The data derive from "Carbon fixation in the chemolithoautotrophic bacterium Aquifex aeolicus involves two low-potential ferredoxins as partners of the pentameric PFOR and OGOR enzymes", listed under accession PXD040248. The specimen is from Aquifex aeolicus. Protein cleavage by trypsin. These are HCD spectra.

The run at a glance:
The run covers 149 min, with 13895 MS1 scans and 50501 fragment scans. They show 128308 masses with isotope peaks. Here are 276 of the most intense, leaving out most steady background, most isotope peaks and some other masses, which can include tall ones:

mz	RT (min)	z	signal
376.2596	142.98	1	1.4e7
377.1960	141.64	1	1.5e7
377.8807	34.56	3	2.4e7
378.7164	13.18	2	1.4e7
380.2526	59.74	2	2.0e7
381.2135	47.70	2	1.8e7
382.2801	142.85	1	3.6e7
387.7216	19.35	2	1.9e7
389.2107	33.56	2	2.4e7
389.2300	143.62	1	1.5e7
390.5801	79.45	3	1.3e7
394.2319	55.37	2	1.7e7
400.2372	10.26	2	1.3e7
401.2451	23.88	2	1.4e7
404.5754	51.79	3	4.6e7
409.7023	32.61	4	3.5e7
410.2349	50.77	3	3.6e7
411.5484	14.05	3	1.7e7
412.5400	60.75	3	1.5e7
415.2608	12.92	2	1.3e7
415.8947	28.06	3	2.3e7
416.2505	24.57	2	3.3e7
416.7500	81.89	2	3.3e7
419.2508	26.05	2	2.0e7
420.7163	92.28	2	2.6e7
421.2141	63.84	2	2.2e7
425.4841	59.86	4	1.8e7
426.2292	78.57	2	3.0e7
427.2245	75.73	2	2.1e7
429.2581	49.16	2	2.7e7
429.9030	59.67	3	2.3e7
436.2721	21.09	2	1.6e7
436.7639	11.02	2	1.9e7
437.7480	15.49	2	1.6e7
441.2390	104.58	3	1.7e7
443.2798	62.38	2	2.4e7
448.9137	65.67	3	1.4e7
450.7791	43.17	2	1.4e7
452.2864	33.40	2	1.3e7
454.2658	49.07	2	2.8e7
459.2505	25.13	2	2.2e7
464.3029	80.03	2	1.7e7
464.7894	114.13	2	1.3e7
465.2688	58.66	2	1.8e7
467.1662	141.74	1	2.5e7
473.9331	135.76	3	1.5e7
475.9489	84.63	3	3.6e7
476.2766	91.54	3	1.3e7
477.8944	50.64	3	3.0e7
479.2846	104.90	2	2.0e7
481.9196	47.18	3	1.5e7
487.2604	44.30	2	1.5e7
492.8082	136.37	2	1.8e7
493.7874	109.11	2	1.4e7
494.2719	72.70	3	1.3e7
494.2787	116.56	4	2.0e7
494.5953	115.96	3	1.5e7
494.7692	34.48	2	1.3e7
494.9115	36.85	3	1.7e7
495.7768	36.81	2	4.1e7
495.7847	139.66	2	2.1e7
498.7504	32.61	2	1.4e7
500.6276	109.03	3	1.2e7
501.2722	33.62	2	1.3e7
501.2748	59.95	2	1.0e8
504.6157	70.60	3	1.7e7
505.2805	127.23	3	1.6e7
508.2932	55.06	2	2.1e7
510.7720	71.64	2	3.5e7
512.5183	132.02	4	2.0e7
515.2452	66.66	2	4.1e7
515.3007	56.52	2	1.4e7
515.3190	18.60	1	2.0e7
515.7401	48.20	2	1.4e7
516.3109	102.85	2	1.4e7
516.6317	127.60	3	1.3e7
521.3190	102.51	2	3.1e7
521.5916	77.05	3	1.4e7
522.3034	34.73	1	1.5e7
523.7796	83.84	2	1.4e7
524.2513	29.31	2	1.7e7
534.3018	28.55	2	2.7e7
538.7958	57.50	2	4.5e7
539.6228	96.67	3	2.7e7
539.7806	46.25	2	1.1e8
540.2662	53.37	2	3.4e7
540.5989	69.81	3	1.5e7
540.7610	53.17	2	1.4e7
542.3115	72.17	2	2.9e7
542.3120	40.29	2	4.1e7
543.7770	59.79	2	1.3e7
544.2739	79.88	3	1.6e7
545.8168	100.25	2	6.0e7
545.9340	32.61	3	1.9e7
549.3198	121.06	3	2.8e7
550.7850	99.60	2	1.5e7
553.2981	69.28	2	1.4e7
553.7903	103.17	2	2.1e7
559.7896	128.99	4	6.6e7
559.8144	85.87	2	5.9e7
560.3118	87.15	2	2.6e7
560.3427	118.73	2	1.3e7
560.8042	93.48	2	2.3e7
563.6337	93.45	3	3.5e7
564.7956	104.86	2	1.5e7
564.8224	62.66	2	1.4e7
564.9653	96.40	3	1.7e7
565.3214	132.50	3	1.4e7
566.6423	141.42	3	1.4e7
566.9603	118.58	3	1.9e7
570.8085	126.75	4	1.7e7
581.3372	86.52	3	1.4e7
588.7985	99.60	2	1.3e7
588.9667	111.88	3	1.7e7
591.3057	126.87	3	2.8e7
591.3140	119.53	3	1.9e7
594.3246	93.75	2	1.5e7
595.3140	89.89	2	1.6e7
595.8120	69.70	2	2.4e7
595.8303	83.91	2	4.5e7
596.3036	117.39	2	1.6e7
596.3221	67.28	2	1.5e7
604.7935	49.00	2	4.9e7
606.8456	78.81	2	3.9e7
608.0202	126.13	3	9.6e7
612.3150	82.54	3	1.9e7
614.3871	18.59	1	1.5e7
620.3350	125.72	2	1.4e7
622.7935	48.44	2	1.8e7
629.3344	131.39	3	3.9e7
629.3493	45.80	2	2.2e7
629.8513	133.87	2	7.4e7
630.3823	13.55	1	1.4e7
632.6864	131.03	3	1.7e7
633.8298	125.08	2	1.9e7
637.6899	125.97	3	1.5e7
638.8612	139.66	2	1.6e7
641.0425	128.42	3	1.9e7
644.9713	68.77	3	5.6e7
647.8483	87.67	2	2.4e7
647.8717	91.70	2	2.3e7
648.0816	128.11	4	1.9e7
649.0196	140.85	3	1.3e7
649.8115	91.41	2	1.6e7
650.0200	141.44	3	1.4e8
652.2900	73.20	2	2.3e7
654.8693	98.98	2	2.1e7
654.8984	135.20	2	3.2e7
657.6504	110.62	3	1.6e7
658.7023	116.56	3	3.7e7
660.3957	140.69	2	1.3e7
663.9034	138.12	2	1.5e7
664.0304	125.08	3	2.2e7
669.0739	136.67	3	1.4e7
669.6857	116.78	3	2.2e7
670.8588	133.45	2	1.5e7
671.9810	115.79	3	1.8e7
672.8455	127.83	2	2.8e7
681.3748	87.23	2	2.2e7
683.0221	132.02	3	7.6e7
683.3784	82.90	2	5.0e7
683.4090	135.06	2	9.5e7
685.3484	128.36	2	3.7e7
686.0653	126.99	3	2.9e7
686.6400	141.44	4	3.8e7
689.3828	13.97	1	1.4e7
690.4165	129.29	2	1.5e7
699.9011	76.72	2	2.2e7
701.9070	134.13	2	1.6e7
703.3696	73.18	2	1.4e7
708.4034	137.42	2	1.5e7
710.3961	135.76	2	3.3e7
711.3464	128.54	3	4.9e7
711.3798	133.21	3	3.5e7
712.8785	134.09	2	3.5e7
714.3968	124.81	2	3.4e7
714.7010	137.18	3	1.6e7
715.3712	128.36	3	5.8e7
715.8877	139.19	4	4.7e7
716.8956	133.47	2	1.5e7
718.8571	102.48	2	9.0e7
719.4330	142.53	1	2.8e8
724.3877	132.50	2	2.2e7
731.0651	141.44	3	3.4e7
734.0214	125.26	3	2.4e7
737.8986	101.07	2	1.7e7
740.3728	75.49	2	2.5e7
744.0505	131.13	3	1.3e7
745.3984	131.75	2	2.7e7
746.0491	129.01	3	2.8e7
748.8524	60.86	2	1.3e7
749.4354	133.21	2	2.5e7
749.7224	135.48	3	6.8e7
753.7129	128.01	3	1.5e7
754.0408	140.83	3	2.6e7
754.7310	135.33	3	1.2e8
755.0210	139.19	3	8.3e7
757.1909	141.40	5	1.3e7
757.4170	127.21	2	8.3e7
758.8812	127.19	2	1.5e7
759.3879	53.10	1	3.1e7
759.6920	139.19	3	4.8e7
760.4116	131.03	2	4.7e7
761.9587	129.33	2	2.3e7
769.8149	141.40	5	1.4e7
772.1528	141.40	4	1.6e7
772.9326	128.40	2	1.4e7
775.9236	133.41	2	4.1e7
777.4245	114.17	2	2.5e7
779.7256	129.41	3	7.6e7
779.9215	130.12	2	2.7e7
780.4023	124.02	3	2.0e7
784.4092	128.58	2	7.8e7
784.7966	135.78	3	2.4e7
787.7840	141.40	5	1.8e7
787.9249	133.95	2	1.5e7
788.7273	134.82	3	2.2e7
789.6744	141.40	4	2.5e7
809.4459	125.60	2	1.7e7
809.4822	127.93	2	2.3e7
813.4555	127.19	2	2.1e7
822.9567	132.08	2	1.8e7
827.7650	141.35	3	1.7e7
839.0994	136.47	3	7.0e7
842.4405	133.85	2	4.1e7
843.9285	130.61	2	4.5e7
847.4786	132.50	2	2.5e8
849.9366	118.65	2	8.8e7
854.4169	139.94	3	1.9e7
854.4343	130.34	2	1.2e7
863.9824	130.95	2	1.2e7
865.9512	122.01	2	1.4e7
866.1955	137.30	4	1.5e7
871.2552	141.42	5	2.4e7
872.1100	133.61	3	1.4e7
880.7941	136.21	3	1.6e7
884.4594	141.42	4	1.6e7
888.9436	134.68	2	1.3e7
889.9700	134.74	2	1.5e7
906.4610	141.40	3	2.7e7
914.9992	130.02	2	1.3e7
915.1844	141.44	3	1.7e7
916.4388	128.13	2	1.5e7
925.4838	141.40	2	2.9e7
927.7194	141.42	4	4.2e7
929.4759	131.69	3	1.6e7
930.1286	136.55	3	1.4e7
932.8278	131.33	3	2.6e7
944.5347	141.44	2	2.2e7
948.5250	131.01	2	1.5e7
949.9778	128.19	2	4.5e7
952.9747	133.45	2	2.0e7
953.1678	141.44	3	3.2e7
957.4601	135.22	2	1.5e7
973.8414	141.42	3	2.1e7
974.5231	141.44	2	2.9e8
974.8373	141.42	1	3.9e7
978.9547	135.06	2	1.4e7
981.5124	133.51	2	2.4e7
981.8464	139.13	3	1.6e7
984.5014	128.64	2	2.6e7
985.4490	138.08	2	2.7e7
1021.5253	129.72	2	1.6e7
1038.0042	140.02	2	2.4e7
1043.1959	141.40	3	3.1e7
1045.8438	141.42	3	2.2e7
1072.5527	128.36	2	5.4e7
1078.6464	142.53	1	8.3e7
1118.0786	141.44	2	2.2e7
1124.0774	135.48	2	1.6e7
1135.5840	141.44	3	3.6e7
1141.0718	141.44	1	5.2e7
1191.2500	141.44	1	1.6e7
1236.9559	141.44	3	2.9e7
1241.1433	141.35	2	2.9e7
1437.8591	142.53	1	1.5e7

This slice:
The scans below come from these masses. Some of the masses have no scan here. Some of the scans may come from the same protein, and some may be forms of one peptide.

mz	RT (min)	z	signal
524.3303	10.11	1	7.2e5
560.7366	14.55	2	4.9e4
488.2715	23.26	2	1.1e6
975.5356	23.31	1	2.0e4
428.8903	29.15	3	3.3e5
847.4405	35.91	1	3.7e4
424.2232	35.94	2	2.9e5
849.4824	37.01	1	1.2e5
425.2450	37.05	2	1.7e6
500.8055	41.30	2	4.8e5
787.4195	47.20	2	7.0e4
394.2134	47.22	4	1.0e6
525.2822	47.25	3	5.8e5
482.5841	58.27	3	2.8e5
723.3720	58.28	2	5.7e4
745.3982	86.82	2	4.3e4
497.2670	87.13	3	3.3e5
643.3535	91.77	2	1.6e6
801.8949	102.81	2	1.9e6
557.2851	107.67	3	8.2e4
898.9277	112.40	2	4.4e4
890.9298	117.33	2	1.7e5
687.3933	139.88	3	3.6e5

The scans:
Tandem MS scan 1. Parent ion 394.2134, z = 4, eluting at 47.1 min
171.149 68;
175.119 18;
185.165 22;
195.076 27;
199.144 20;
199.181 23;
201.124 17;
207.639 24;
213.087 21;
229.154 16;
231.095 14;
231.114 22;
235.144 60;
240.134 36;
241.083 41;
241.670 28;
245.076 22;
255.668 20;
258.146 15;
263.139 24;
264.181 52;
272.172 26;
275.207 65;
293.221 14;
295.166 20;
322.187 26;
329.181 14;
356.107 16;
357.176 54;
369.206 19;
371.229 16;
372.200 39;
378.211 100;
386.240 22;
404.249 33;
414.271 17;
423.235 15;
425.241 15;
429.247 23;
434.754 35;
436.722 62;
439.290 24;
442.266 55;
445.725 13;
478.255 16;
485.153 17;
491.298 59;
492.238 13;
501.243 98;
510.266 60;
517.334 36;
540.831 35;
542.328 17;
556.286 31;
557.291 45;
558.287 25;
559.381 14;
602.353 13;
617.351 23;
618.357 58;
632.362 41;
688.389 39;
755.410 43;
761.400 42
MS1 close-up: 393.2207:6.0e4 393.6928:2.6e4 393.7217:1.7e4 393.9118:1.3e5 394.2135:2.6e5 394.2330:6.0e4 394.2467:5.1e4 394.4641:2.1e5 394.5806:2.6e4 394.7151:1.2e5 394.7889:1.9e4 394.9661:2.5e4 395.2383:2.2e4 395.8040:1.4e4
Marked peaks: 501.243 is y8-H2O²⁺, 275.207 is y2, 436.722 is y7-H2O²⁺, 442.266 is b4, 761.400 is y6, 632.362 is y5, 372.200 is y6-H2O²⁺, 517.334 is y4, 404.249 is y3, 386.240 is y3-H2O, 414.271 is a4, 371.229 is b3, 425.241 is b4-NH3, 329.181 is internal-KEA, 445.725 is y7²⁺
Best candidate: LKEALEEEDLEKK
Chance of being right: 0.99
From: Aspartate--tRNA(Asp/Asn) ligase (aspS, O67589)

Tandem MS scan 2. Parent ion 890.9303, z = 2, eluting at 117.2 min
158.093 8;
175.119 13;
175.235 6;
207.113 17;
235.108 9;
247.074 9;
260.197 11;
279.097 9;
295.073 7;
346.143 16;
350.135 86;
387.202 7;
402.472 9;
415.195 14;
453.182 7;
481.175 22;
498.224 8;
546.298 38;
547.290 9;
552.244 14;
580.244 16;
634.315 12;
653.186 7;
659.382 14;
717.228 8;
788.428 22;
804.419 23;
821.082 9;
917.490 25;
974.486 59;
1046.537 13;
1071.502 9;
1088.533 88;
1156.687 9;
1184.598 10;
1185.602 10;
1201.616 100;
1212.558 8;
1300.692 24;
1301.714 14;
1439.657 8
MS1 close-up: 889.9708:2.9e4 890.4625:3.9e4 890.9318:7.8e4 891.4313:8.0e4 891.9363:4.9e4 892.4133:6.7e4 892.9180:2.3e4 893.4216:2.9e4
Marked peaks: 1201.616 is y12, 1088.533 is y11, 350.135 is b3, 974.486 is y10, 546.298 is y6, 1300.692 is y13, 481.175 is b4, 788.428 is y8, 207.113 is a2, 580.244 is b5, 346.143 is internal-DMV, 659.382 is y7, 552.244 is a5, 175.119 is y1, 1185.602 is y12-NH3 iso1, 1184.598 is y12-NH3, 247.074 is internal-DM, 1071.502 is y11-NH3, 279.097 is internal-YD, 235.108 is b2, 158.093 is y1-NH3, 453.182 is a4
Best candidate: AYDMVLNGEEIGGGSIR
Chance of being right: 0.99
From: Aspartate--tRNA(Asp/Asn) ligase (aspS, O67589)

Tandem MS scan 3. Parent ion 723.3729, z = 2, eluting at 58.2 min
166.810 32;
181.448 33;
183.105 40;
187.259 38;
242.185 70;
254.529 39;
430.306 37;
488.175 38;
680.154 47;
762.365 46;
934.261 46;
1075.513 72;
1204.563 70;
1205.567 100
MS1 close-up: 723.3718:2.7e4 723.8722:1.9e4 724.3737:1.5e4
Marked peaks: 1205.567 is y10 iso1, 1075.513 is y9, 1204.563 is y10, 242.185 is b2, 762.365 is y6
Best candidate: LKEALEEEDLEK
Chance of being right: 0.90
From: Aspartate--tRNA(Asp/Asn) ligase (aspS, O67589)

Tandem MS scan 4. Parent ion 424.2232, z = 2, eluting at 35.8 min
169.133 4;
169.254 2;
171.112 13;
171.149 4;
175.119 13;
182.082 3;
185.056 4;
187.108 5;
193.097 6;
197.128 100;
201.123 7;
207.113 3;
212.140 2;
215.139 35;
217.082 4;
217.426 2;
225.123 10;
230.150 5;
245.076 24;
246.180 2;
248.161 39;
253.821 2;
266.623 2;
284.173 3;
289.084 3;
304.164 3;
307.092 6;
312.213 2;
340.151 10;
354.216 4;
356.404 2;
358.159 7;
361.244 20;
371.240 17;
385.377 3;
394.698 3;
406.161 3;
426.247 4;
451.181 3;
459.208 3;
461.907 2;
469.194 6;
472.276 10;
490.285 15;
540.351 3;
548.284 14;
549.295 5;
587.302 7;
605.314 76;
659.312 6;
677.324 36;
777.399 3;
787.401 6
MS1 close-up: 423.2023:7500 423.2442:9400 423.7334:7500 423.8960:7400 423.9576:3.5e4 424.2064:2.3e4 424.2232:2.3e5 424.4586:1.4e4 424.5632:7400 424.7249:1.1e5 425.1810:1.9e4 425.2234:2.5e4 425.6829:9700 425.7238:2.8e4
Marked peaks: 605.314 is y5, 248.161 is y2, 215.139 is a2, 245.076 is internal-DE, 361.244 is y3, 490.285 is y4, 225.123 is b2-H2O, 472.276 is y4-H2O, 340.151 is b3-H2O, 587.302 is y5-H2O, 358.159 is b3, 469.194 is b4-H2O, 230.150 is y2-H2O, 217.082 is internal-DE-CO, 459.208 is internal-DELT
Best candidate: EIDELTK
Chance of being right: 0.95
From: Aspartate--tRNA(Asp/Asn) ligase (aspS, O67589)

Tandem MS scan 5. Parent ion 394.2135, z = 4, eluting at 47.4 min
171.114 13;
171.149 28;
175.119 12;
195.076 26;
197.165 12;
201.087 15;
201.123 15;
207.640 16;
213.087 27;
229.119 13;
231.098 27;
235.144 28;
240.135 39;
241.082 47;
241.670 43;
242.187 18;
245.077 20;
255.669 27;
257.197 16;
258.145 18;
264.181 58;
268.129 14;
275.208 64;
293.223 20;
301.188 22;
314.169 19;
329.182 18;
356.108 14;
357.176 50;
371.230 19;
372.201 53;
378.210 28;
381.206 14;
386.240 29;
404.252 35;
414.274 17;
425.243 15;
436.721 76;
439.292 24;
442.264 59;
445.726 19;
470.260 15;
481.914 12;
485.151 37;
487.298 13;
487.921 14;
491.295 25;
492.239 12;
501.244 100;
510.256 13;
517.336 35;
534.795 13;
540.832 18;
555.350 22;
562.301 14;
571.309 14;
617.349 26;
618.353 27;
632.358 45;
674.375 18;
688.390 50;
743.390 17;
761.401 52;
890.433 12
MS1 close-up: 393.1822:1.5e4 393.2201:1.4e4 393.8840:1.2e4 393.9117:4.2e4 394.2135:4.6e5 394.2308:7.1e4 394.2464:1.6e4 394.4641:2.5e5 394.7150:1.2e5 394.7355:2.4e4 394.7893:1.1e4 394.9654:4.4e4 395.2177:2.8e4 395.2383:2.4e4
The same precursor as scan 1 and at about the same time. Shared peaks include that scan's b3, b4, y2, y3, y4, y5, y6 and y7²⁺.
Marked peaks: 501.244 is y8-H2O²⁺, 436.721 is y7-H2O²⁺, 275.208 is y2, 442.264 is b4, 372.201 is y6-H2O²⁺, 761.401 is y6, 632.358 is y5, 240.135 is internal-KE-H2O, 517.336 is y4, 404.252 is y3, 386.240 is y3-H2O, 555.350 is b5, 245.077 is internal-ED, 314.169 is internal-EAL, 371.230 is b3, 445.726 is y7²⁺, 258.145 is internal-KE, 329.182 is internal-KEA, 242.187 is b2, 414.274 is a4, 743.390 is y6-H2O, 257.197 is y2-H2O, 425.243 is b4-NH3, 201.123 is internal-DL-CO, 201.087 is internal-EA, 381.206 is y6²⁺, 229.119 is internal-DL, 510.256 is y8²⁺, 890.433 is y7
Best candidate: LKEALEEEDLEKK
Chance of being right: 0.99
From: Aspartate--tRNA(Asp/Asn) ligase (aspS, O67589)

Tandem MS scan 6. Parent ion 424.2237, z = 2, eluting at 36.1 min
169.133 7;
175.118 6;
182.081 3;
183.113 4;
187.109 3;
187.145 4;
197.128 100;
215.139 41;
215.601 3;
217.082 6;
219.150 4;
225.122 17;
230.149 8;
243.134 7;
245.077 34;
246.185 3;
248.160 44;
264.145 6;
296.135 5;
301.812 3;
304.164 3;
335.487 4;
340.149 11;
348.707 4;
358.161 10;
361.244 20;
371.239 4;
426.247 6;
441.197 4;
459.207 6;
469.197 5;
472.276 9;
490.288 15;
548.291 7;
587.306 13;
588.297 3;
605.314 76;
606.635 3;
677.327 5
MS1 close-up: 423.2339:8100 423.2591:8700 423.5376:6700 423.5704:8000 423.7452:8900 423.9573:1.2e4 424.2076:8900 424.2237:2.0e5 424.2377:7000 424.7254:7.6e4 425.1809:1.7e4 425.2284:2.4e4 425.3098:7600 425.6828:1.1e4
Same precursor as scan 4 and at about the same time. Recurring here: scan 4's b3, y2, y3, y4 and y5.
Marked peaks: 605.314 is y5, 248.160 is y2, 215.139 is a2, 245.077 is internal-DE, 361.244 is y3, 225.122 is b2-H2O, 490.288 is y4, 587.306 is y5-H2O, 340.149 is b3-H2O, 358.161 is b3, 472.276 is y4-H2O, 230.149 is y2-H2O, 243.134 is b2, 217.082 is internal-DE-CO, 459.207 is internal-DELT, 469.197 is b4-H2O
Best candidate: EIDELTK
Chance of being right: 0.98
From: Aspartate--tRNA(Asp/Asn) ligase (aspS, O67589)

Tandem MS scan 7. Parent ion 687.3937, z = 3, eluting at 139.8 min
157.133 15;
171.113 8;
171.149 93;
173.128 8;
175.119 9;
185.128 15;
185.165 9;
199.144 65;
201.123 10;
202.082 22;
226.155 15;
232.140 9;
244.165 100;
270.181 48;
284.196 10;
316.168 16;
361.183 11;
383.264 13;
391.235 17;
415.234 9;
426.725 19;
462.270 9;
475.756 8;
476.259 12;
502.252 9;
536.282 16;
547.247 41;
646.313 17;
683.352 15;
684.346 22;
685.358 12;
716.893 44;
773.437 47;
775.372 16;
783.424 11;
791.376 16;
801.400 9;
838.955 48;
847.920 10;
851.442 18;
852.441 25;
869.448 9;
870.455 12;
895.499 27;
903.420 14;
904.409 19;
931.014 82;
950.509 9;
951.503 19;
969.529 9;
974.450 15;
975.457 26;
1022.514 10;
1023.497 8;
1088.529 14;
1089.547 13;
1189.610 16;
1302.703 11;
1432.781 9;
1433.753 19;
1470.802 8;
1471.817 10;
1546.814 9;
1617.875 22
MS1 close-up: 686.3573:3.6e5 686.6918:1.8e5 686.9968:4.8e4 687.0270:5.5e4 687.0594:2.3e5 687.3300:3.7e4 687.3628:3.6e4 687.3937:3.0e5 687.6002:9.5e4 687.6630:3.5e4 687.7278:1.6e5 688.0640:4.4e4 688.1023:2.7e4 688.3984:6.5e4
Marked peaks: 244.165 is y2, 171.149 is a2, 931.014 is y17²⁺, 199.144 is b2, 838.955 is y15²⁺, 270.181 is b3, 773.437 is y14²⁺, 716.893 is y13²⁺, 895.499 is y16²⁺, 391.235 is y3, 316.168 is internal-ALM, 157.133 is internal-AL-CO, 185.128 is internal-AL, 226.155 is y2-H2O, 383.264 is b4, 201.123 is internal-SI, 284.196 is internal-VAL, 1432.781 is y13, 462.270 is y4, 415.234 is internal-VALM, 173.128 is internal-SI-CO, 171.113 is internal-VA
Best candidate: VVALMLGLDSIRDTIAFPK picked at isotope +1
Chance of being right: 0.90
From: Aspartate--tRNA(Asp/Asn) ligase (aspS, O67589)

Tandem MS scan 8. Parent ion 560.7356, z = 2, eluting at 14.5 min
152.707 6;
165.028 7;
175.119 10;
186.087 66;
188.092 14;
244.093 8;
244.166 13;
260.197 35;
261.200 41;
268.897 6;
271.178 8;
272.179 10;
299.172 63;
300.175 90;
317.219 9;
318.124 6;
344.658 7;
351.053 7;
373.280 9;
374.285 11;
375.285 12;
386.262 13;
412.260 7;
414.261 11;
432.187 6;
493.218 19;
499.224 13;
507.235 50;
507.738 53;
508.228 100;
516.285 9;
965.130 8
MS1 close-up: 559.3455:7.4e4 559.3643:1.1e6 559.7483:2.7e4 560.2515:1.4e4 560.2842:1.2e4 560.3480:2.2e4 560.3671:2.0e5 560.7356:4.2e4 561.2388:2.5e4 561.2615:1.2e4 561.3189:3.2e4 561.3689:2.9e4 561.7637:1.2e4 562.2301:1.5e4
Marked peaks: no ion series assigned
Best candidate: unknown

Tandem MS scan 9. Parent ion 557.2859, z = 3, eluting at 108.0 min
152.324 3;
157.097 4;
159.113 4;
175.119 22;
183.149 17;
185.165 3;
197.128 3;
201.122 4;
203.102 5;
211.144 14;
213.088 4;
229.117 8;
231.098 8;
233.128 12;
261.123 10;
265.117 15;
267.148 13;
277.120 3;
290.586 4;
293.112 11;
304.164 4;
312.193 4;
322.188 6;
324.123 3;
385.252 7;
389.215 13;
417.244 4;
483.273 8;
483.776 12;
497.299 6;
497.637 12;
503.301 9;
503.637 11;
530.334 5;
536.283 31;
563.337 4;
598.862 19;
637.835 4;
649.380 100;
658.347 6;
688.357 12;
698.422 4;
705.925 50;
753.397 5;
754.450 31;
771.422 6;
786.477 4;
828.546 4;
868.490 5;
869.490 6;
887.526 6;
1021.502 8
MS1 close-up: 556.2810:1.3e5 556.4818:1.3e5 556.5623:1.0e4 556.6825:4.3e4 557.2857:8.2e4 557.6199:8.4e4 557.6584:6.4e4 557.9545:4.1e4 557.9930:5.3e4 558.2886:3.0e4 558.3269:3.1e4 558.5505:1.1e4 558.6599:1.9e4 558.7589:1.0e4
Marked peaks: 175.119 is y1, 267.148 is a2, 688.357 is y11²⁺, 887.526 is y7, 530.334 is y4, 786.477 is y6, 304.164 is y2, 637.835 is y10²⁺, 417.244 is y3
Best candidate: FFTEEETQKLLER
Chance of being right: 0.90
From: Aspartate--tRNA(Asp/Asn) ligase (aspS, O67589)

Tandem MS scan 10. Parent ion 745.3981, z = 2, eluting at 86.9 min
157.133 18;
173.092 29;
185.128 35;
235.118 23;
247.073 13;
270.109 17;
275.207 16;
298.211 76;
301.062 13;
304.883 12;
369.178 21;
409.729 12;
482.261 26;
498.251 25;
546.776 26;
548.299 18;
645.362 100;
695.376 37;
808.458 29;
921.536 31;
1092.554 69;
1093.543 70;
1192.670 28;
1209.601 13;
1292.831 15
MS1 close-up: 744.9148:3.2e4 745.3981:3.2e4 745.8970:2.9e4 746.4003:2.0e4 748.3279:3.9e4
Marked peaks: 645.362 is y12²⁺, 695.376 is y6, 921.536 is y8, 173.092 is a2, 808.458 is y7, 1192.670 is y11, 482.261 is internal-PGDVI, 369.178 is internal-PGDV, 548.299 is y5, 270.109 is internal-PGD, 275.207 is y2
Best candidate: AEPGDVILFSADKK
Chance of being right: 0.99
From: Aspartate--tRNA(Asp/Asn) ligase (aspS, O67589)

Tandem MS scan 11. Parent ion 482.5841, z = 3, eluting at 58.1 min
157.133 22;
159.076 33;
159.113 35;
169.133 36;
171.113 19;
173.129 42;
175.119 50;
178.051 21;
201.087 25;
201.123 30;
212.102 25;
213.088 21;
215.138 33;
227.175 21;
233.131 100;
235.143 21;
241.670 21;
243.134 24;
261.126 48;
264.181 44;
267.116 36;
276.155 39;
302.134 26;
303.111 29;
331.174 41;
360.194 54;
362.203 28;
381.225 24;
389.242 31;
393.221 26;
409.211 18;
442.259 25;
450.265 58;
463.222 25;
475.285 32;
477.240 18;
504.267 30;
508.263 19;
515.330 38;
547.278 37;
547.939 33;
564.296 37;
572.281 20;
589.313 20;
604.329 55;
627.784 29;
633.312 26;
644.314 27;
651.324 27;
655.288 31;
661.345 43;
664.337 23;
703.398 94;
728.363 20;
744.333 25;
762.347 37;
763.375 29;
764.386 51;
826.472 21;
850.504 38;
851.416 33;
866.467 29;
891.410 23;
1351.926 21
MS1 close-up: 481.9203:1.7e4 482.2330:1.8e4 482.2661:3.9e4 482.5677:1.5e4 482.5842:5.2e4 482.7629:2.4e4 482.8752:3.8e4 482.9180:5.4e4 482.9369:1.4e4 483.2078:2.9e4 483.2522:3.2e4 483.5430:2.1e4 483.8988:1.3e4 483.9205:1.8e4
Against scan 1, this peptide measures about 128.09 Da lighter. Shared peaks include that scan's b4. Moved by the same mass: scan 1's y3 to 276.155 (y2 here), y4 to 389.242 (y3 here), y5 to 504.267 (y4 here), y6 to 633.312 (y5 here).
Marked peaks: 276.155 is y2, 762.347 is y6, 389.242 is y3, 504.267 is y4, 633.312 is y5, 744.333 is y6-H2O, 442.259 is b4, 463.222 is b8-NH3²⁺, 891.410 is y7
Best candidate: LKEALEEEDLEK
Chance of being right: 0.90
From: Aspartate--tRNA(Asp/Asn) ligase (aspS, O67589)

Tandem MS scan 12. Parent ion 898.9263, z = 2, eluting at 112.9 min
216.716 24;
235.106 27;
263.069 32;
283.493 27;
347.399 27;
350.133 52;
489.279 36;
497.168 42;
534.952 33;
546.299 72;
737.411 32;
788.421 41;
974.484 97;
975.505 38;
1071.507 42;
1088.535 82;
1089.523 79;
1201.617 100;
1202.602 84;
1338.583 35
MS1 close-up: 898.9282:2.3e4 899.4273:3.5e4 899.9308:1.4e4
Relative to scan 2, the neutral mass is about 15.99 Da heavier. The peaks in common include scan 2's b2, b3, y6, y8, y10, y11 and y12. Shifted by that mass: scan 2's b4 to 497.168.
Marked peaks: 1201.617 is y12, 974.484 is y10, 1088.535 is y11, 546.299 is y6, 350.133 is b3, 1071.507 is y11-NH3, 497.168 is b4, 788.421 is y8, 489.279 is y5, 263.069 is internal-DM[+15.9949], 235.106 is b2
Best candidate: AYDM[+15.9949]VLNGEEIGGGSIR
Chance of being right: 0.99
From: Aspartate--tRNA(Asp/Asn) ligase (aspS, O67589)

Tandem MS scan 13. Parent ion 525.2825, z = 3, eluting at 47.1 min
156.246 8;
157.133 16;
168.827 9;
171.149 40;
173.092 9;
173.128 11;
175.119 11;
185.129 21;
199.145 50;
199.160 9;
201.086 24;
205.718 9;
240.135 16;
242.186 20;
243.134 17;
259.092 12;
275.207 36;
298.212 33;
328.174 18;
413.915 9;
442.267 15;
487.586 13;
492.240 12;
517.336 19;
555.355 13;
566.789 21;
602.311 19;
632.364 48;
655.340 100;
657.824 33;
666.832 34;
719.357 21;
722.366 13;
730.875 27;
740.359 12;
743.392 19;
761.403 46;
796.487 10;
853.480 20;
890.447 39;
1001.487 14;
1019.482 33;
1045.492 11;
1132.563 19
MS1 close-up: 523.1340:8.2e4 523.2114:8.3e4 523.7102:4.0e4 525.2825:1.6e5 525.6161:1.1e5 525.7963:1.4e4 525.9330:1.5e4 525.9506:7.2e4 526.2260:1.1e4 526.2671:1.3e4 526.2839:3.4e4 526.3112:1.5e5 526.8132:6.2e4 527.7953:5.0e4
The same neutral mass as scan 5, in a different charge state and at about the same time. Recurring here: scan 5's b2, b4, b5, y2, y4, y5, y6 and y7.
Marked peaks: 632.364 is y5, 761.403 is y6, 890.447 is y7, 275.207 is y2, 666.832 is y11²⁺, 657.824 is y11-H2O²⁺, 1019.482 is y8, 730.875 is y12²⁺, 201.086 is internal-EA, 566.789 is y9²⁺, 185.129 is internal-AL, 242.186 is b2, 743.392 is y6-H2O, 517.336 is y4, 602.311 is y10²⁺, 1132.563 is y9, 243.134 is internal-LE, 157.133 is internal-AL-CO, 442.267 is b4, 1001.487 is y8-H2O, 722.366 is y12-NH3²⁺, 487.586 is y12³⁺, 555.355 is b5, 259.092 is internal-EE, 173.092 is internal-EA-CO
Best candidate: LKEALEEEDLEKK
Chance of being right: 0.99
From: Aspartate--tRNA(Asp/Asn) ligase (aspS, O67589)

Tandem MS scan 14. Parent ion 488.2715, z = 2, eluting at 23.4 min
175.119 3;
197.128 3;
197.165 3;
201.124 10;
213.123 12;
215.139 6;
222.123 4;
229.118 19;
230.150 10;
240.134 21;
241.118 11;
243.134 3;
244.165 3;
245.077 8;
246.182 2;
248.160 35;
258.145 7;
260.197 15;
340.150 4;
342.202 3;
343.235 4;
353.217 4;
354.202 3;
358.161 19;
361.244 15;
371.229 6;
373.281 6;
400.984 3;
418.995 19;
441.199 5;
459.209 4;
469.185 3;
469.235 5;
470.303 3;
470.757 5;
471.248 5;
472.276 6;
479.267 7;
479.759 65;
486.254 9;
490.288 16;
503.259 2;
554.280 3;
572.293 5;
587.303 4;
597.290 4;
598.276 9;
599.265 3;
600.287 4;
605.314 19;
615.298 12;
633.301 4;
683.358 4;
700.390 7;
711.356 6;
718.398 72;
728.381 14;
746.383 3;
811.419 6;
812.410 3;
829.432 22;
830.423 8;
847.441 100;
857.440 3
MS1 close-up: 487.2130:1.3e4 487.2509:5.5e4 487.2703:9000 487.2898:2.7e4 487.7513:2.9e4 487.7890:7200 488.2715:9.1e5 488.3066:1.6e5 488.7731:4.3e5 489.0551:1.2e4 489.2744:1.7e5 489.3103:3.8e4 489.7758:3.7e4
Against scan 6, this peptide measures about 128.10 Da heavier. The peaks in common include that scan's y2, y3, y4 and y5. Shifted by that mass: that scan's b2 to 371.229 (b3 here), b3 to 486.254 (b4 here).
Marked peaks: 847.441 is y7, 718.398 is y6, 479.759 is prec-NH3²⁺, 248.160 is y2, 829.432 is b7, 240.134 is b2-H2O, 358.161 is internal-EID, 229.118 is internal-ID, 605.314 is y5, 490.288 is y4, 361.244 is y3, 728.381 is b6, 615.298 is b5, 241.118 is b2-NH3, 230.150 is a2, 201.124 is internal-ID-CO, 598.276 is b5-NH3, 486.254 is b4, 245.077 is internal-DE, 700.390 is y6-H2O, 258.145 is b2, 479.267 is prec-H2O²⁺, 215.139 is internal-LT, 811.419 is b7-H2O, 371.229 is b3, 711.356 is b6-NH3, 472.276 is y4-H2O, 459.209 is internal-DELT, 587.303 is y5-H2O, 340.150 is internal-EID-H2O, 343.235 is a3, 597.290 is b5-H2O, 353.217 is b3-H2O, 354.202 is b3-NH3, 243.134 is internal-EI, 197.128 is internal-LT-H2O, 812.410 is b7-NH3
Best candidate: KEIDELTK
Chance of being right: 0.99
From: Aspartate--tRNA(Asp/Asn) ligase (aspS, O67589)

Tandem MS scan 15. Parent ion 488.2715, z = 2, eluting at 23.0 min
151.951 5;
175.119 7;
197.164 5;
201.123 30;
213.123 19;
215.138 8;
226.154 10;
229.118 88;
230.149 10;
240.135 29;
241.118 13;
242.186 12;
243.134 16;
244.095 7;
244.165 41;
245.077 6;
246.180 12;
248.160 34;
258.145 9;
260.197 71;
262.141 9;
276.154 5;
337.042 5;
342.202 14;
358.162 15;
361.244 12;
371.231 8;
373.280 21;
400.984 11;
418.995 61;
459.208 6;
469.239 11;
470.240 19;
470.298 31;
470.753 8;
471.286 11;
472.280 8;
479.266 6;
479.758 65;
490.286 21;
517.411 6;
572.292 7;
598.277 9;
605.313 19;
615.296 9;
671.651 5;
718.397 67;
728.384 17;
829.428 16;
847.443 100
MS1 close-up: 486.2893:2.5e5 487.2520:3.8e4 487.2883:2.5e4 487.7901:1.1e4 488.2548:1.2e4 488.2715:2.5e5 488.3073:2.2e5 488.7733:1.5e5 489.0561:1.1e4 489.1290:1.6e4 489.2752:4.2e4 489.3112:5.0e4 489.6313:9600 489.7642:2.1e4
The same precursor as scan 14 and at about the same time. The peaks in common include that scan's b6, b7, y2, y3, y4, y5, y6 and y7.
Marked peaks: 847.443 is y7, 229.118 is internal-ID, 718.397 is y6, 479.758 is prec-NH3²⁺, 248.160 is y2, 201.123 is internal-ID-CO, 240.135 is b2-H2O, 490.286 is y4, 605.313 is y5, 728.384 is b6, 243.134 is internal-EI, 829.428 is b7, 358.162 is internal-EID, 241.118 is b2-NH3, 361.244 is y3, 230.149 is a2, 258.145 is b2, 615.296 is b5, 598.277 is b5-NH3, 472.280 is y4-H2O, 371.231 is b3, 215.138 is internal-LT, 479.266 is prec-H2O²⁺, 459.208 is internal-DELT, 245.077 is internal-DE
Best candidate: KEIDELTK
Chance of being right: 0.99
From: Aspartate--tRNA(Asp/Asn) ligase (aspS, O67589)

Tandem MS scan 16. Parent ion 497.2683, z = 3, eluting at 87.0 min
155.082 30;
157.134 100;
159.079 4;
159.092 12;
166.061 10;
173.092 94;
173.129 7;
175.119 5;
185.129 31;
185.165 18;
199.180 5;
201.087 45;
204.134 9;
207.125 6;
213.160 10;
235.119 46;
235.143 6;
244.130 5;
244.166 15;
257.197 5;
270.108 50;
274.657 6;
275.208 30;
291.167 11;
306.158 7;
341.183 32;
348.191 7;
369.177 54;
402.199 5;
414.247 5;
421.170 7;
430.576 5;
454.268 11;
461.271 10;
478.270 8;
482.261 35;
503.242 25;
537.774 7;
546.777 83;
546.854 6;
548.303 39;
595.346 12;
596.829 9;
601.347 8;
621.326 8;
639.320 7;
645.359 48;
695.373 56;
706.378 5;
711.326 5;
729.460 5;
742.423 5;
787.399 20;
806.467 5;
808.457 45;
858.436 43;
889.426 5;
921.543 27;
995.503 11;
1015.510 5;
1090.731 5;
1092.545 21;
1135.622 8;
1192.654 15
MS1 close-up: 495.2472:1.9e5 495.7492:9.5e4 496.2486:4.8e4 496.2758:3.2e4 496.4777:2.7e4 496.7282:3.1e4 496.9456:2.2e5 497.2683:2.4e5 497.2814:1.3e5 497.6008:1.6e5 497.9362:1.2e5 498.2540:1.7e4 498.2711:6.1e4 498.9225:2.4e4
The same neutral mass as scan 10, in a different charge state and at about the same time. Recurring here: that scan's y2, y5, y6, y7, y8, y11 and y12²⁺.
Marked peaks: 173.092 is a2, 695.373 is y6, 369.177 is internal-PGDV, 270.108 is internal-PGD, 645.359 is y12²⁺, 808.457 is y7, 201.087 is b2, 548.303 is y5, 482.261 is internal-PGDVI, 275.208 is y2, 921.543 is y8, 1192.654 is y11, 595.346 is internal-PGDVIL, 461.271 is y4, 596.829 is y11²⁺, 1135.622 is y10, 421.170 is internal-FSAD, 348.191 is y6²⁺, 274.657 is y5²⁺, 430.576 is y12³⁺, 257.197 is y2-H2O, 402.199 is internal-SADK
Best candidate: AEPGDVILFSADKK
Chance of being right: 0.99
From: Aspartate--tRNA(Asp/Asn) ligase (aspS, O67589)
Probably co-isolated: AILVPHAGYIYSGK, charge 3, m/z 496.95; its peaks: 185.129 is b2, 204.134 is y2, 291.167 is y3, 787.399 is y7, 858.436 is y8, 1092.545 is y10

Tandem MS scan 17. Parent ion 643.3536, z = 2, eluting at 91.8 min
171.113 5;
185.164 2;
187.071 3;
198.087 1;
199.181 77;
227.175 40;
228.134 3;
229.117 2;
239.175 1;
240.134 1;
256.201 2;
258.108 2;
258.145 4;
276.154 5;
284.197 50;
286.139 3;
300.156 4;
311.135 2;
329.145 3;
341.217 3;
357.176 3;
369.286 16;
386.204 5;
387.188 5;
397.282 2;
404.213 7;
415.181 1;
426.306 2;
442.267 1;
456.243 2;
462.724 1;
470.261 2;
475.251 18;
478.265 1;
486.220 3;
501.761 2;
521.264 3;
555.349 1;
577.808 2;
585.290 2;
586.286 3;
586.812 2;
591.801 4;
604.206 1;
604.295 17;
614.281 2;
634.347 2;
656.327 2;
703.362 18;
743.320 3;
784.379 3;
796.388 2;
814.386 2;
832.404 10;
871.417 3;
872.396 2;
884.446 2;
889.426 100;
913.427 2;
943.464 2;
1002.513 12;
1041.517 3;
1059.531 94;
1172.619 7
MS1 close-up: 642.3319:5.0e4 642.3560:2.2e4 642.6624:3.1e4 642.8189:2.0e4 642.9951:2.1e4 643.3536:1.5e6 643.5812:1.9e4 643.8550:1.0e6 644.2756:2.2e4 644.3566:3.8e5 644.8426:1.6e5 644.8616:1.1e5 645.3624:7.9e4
Marked peaks: 889.426 is y8, 1059.531 is y10, 199.181 is a2, 284.197 is b3, 227.175 is b2, 475.251 is y4, 703.362 is y6, 604.295 is y5, 369.286 is a4, 1002.513 is y9, 832.404 is y7, 404.213 is y3, 1172.619 is y11, 171.113 is internal-LG, 387.188 is y3-NH3, 386.204 is y3-H2O, 276.154 is y2, 258.145 is y2-H2O, 300.156 is internal-IGE, 521.264 is y10-H2O²⁺, 228.134 is internal-GIG, 871.417 is y8-H2O, 1041.517 is y10-H2O, 187.071 is internal-GE, 329.145 is internal-EAQ, 357.176 is internal-GIGE, 286.139 is internal-GEV, 586.286 is y5-H2O, 341.217 is internal-LGIG, 501.761 is y9²⁺, 586.812 is y11²⁺, 872.396 is y8-NH3, 311.135 is internal-EAQ-H2O, 258.108 is internal-QE, 397.282 is b4, 634.347 is prec-H2O²⁺, 814.386 is y7-H2O, 577.808 is y11-H2O²⁺, 229.117 is internal-EV, 256.201 is a3, 415.181 is internal-GEVE
Best candidate: LLGIGEVEAQEK
Chance of being right: 0.99
From: Aspartate--tRNA(Asp/Asn) ligase (aspS, O67589)

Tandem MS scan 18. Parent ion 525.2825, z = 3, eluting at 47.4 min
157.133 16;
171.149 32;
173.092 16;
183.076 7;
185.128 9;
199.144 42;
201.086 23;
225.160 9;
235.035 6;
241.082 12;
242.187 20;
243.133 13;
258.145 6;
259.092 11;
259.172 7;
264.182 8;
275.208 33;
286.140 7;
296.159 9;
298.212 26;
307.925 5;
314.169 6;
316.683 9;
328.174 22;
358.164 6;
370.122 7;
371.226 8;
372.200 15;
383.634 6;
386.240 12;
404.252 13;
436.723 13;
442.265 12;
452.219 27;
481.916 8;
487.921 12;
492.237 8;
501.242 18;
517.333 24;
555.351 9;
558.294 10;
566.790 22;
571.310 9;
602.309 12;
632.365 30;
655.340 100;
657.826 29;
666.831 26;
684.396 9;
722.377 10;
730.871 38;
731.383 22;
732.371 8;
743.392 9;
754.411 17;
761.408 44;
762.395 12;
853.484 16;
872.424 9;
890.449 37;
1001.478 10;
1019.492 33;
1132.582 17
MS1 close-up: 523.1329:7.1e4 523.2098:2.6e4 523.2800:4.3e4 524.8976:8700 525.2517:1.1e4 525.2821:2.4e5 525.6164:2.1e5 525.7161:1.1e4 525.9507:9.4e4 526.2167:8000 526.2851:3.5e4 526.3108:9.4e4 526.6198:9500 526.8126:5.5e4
The same precursor as scan 13 and at about the same time. The peaks in common include that scan's y6, y7, y8, y9, y9²⁺, y10²⁺, y11²⁺ and y12²⁺.
Marked peaks: 761.408 is y6, 730.871 is y12²⁺, 890.449 is y7, 275.208 is y2, 1019.492 is y8, 632.365 is y5, 657.826 is y11-H2O²⁺, 666.831 is y11²⁺, 517.333 is y4, 201.086 is internal-EA, 566.790 is y9²⁺, 242.187 is b2, 501.242 is y8-H2O²⁺, 1132.582 is y9, 173.092 is internal-EA-CO, 157.133 is internal-AL-CO, 372.200 is y6-H2O²⁺, 243.133 is internal-LE, 404.252 is y3, 436.723 is y7-H2O²⁺, 241.082 is internal-EE-H2O, 442.265 is b4, 386.240 is y3-H2O, 602.309 is y10²⁺, 259.092 is internal-EE, 1001.478 is y8-H2O, 722.377 is y12-NH3²⁺, 872.424 is y7-H2O, 185.128 is internal-AL, 316.683 is y5²⁺, 555.351 is b5, 743.392 is y6-H2O, 225.160 is b2-NH3, 684.396 is b6, 296.159 is internal-EAL-H2O, 371.226 is b3, 259.172 is y4²⁺, 183.076 is internal-EA-H2O, 258.145 is internal-KE, 314.169 is internal-EAL, 358.164 is internal-EDL
Best candidate: LKEALEEEDLEKK
Chance of being right: 0.99
From: Aspartate--tRNA(Asp/Asn) ligase (aspS, O67589)

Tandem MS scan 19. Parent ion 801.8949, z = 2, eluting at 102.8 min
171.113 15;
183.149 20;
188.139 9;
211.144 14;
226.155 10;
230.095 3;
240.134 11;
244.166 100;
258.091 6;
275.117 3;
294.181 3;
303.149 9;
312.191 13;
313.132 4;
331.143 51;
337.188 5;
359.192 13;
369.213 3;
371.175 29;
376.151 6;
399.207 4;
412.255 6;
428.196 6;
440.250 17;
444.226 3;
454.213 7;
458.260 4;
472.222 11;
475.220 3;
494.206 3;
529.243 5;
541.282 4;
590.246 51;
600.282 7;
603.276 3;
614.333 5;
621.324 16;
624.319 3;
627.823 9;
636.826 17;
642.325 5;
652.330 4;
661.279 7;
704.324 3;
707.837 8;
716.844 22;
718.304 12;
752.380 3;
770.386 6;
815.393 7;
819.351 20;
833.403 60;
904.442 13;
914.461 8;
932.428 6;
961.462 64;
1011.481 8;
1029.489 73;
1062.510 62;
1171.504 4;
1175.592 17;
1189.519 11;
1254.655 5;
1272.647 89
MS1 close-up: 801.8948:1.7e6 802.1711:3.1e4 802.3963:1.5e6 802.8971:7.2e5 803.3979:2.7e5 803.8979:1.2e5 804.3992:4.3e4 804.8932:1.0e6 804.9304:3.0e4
Marked peaks: 244.166 is y2, 1272.647 is y12, 961.462 is y9, 1062.510 is y10, 833.403 is y7, 590.246 is internal-PDYVD, 331.143 is b3, 371.175 is internal-IC[+57.0215]P, 716.844 is y13²⁺, 183.149 is internal-PL-CO, 636.826 is y12²⁺, 440.250 is y4-H2O, 1175.592 is y11, 621.324 is y5, 171.113 is b2, 211.144 is internal-PL, 904.442 is y8, 359.192 is y3, 312.191 is internal-PLT, 472.222 is internal-C[+57.0215]PLT, 226.155 is y2-H2O, 627.823 is y12-H2O²⁺, 303.149 is a3, 707.837 is y13-H2O²⁺, 815.393 is y7-H2O, 770.386 is b8, 376.151 is internal-PDY, 258.091 is internal-C[+57.0215]P, 428.196 is b4, 642.325 is b6, 614.333 is a6, 458.260 is y4, 313.132 is b3-H2O, 541.282 is b5, 294.181 is internal-PLT-H2O, 752.380 is b8-H2O, 230.095 is internal-C[+57.0215]P-CO, 369.213 is internal-PLTG, 624.319 is b6-H2O, 475.220 is internal-PDYV
Best candidate: GIC[+57.0215]PLTGAPDYVDPK
Chance of being right: 0.99
From: Aspartate--tRNA(Asp/Asn) ligase (aspS, O67589)

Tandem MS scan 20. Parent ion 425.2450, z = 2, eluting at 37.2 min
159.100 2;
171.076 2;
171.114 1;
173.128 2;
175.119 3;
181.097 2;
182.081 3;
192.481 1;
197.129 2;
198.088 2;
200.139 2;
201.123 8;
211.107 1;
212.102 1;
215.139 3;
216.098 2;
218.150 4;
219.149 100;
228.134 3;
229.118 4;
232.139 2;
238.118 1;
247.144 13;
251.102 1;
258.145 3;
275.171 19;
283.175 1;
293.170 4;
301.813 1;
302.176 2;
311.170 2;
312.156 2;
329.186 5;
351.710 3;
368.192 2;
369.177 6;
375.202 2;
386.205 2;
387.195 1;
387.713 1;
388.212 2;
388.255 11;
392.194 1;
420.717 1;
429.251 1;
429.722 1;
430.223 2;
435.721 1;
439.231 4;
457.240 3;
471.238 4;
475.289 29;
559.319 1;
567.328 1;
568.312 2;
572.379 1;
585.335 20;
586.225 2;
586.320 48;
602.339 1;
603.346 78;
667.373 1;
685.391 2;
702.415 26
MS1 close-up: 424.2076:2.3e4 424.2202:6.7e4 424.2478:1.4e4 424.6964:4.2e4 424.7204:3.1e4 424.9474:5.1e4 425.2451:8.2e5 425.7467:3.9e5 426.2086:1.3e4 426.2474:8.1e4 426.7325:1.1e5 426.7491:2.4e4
Marked peaks: 219.149 is a2, 603.346 is y6, 586.320 is y6-NH3, 475.289 is y5, 702.415 is y7, 585.335 is y6-H2O, 275.171 is y3, 247.144 is b2, 388.255 is y4, 201.123 is y2-NH3, 218.150 is y2, 293.170 is y6-H2O²⁺, 351.710 is y7²⁺, 228.134 is internal-VQ, 258.145 is y3-NH3, 216.098 is internal-QS, 386.205 is internal-QSLG, 302.176 is y6²⁺, 198.088 is internal-QS-H2O, 375.202 is b3, 200.139 is y2-H2O, 685.391 is y7-NH3, 171.114 is internal-LG
Best candidate: FVQSLGAK
Chance of being right: 0.99
From: Aspartate--tRNA(Asp/Asn) ligase (aspS, O67589)

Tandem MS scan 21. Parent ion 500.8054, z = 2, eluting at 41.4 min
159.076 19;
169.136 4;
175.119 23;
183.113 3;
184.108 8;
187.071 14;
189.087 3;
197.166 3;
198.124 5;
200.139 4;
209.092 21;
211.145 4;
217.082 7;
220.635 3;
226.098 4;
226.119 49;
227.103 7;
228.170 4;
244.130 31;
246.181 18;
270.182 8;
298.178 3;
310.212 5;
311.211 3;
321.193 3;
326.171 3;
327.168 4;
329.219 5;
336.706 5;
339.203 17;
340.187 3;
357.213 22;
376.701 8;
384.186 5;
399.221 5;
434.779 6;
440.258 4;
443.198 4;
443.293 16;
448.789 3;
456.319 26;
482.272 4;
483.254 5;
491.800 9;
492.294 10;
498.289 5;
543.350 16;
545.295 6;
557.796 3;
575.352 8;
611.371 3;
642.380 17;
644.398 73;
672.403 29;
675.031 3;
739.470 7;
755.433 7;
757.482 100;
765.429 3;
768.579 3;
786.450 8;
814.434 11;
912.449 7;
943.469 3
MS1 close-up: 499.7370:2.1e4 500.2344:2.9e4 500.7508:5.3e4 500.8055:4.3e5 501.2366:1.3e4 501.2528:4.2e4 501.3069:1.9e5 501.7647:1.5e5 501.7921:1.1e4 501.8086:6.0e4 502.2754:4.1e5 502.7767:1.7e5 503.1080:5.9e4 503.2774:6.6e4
Marked peaks: 757.482 is y7, 644.398 is y6, 226.119 is b2-H2O, 244.130 is b2, 456.319 is y4, 357.213 is b3, 246.181 is y2, 339.203 is b3-H2O, 443.293 is y8²⁺, 543.350 is y5, 492.294 is prec-NH3²⁺, 491.800 is prec-H2O²⁺, 227.103 is b2-NH3, 755.433 is b7, 739.470 is y7-H2O, 434.779 is y8-NH3²⁺, 545.295 is b5, 310.212 is internal-PIV, 329.219 is a3, 399.221 is internal-LTSP, 211.145 is internal-PI, 228.170 is y2-H2O, 298.178 is internal-SPI, 189.087 is internal-TS, 340.187 is b3-NH3
Best candidate: DKLTSPIVK
Chance of being right: 0.99
From: Aspartate--tRNA(Asp/Asn) ligase (aspS, O67589)

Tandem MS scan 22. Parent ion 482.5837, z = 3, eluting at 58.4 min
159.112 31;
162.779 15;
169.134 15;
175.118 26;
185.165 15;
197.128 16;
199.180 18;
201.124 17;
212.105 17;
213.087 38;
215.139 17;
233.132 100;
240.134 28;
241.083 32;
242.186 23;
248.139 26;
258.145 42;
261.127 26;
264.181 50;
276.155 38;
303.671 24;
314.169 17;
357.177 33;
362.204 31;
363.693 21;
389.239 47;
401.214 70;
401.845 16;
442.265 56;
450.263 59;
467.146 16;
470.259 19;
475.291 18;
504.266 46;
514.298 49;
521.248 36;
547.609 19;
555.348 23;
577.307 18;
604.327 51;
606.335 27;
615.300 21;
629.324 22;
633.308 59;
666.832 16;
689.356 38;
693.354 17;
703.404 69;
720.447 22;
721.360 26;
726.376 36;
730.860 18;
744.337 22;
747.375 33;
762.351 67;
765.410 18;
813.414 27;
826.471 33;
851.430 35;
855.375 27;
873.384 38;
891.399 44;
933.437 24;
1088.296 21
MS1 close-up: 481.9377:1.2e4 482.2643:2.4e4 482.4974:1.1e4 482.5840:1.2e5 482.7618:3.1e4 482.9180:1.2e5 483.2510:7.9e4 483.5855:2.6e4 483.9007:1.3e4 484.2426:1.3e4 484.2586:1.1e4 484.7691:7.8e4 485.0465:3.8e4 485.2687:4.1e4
The same precursor as scan 11 and at about the same time. Recurring here: scan 11's b4, y2, y3, y4, y5, y6 and y7.
Marked peaks: 762.351 is y6, 633.308 is y5, 442.265 is b4, 389.239 is y3, 504.266 is y4, 891.399 is y7, 258.145 is y2-H2O, 873.384 is y7-H2O, 276.155 is y2, 555.348 is b5, 242.186 is b2, 744.337 is y6-H2O, 615.300 is y5-H2O, 314.169 is internal-EAL, 666.832 is y11²⁺
Best candidate: LKEALEEEDLEK
Chance of being right: 0.99
From: Aspartate--tRNA(Asp/Asn) ligase (aspS, O67589)

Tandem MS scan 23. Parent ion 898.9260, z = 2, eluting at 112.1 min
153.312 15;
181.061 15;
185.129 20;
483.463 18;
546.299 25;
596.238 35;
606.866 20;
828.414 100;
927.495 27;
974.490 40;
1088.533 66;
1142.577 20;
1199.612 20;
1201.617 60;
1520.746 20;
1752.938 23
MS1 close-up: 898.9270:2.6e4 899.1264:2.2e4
Same precursor as scan 12. Shared peaks include that scan's y6, y10, y11 and y12.
Marked peaks: 1088.533 is y11, 1201.617 is y12, 974.490 is y10, 596.238 is b5, 546.299 is y6
Best candidate: AYDM[+15.9949]VLNGEEIGGGSIR
Chance of being right: 0.90
From: Aspartate--tRNA(Asp/Asn) ligase (aspS, O67589)

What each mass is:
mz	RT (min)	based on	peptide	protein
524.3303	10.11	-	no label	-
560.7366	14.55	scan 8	no label	-
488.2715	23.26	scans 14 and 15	KEIDELTK	aspS
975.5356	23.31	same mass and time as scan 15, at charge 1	KEIDELTK	aspS
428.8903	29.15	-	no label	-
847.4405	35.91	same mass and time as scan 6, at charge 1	EIDELTK	aspS
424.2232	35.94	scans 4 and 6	EIDELTK	aspS
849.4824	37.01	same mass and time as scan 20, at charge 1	FVQSLGAK	aspS
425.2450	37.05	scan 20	FVQSLGAK	aspS
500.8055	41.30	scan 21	DKLTSPIVK	aspS
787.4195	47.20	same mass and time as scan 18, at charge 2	LKEALEEEDLEKK	aspS
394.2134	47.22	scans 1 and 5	LKEALEEEDLEKK	aspS
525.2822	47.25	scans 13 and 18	LKEALEEEDLEKK	aspS
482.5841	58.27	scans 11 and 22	LKEALEEEDLEK	aspS
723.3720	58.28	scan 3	LKEALEEEDLEK	aspS
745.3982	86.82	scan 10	AEPGDVILFSADKK	aspS
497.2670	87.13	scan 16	AEPGDVILFSADKK	aspS
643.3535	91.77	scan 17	LLGIGEVEAQEK	aspS
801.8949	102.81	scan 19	GIC[+57.0215]PLTGAPDYVDPK	aspS
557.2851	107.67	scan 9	FFTEEETQKLLER	aspS
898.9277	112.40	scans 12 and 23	AYDM[+15.9949]VLNGEEIGGGSIR	aspS
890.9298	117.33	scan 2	AYDMVLNGEEIGGGSIR	aspS
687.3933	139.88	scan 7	VVALMLGLDSIRDTIAFPK picked at isotope +1	aspS

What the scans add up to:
- Scans 1, 2, 3, 4, 5, 6, 7, 9, 10, 11, 12, 13, 14, 15, 16, 17, 18, 19, 20, 21, 22 and 23: 12 peptides of Aspartate--tRNA(Asp/Asn) ligase (aspS, O67589). These scans cover residues 342-357, 367-388, 391-404, 468-480, 491-507, 520-531, 556-574 and 578-592 of its 603 residues.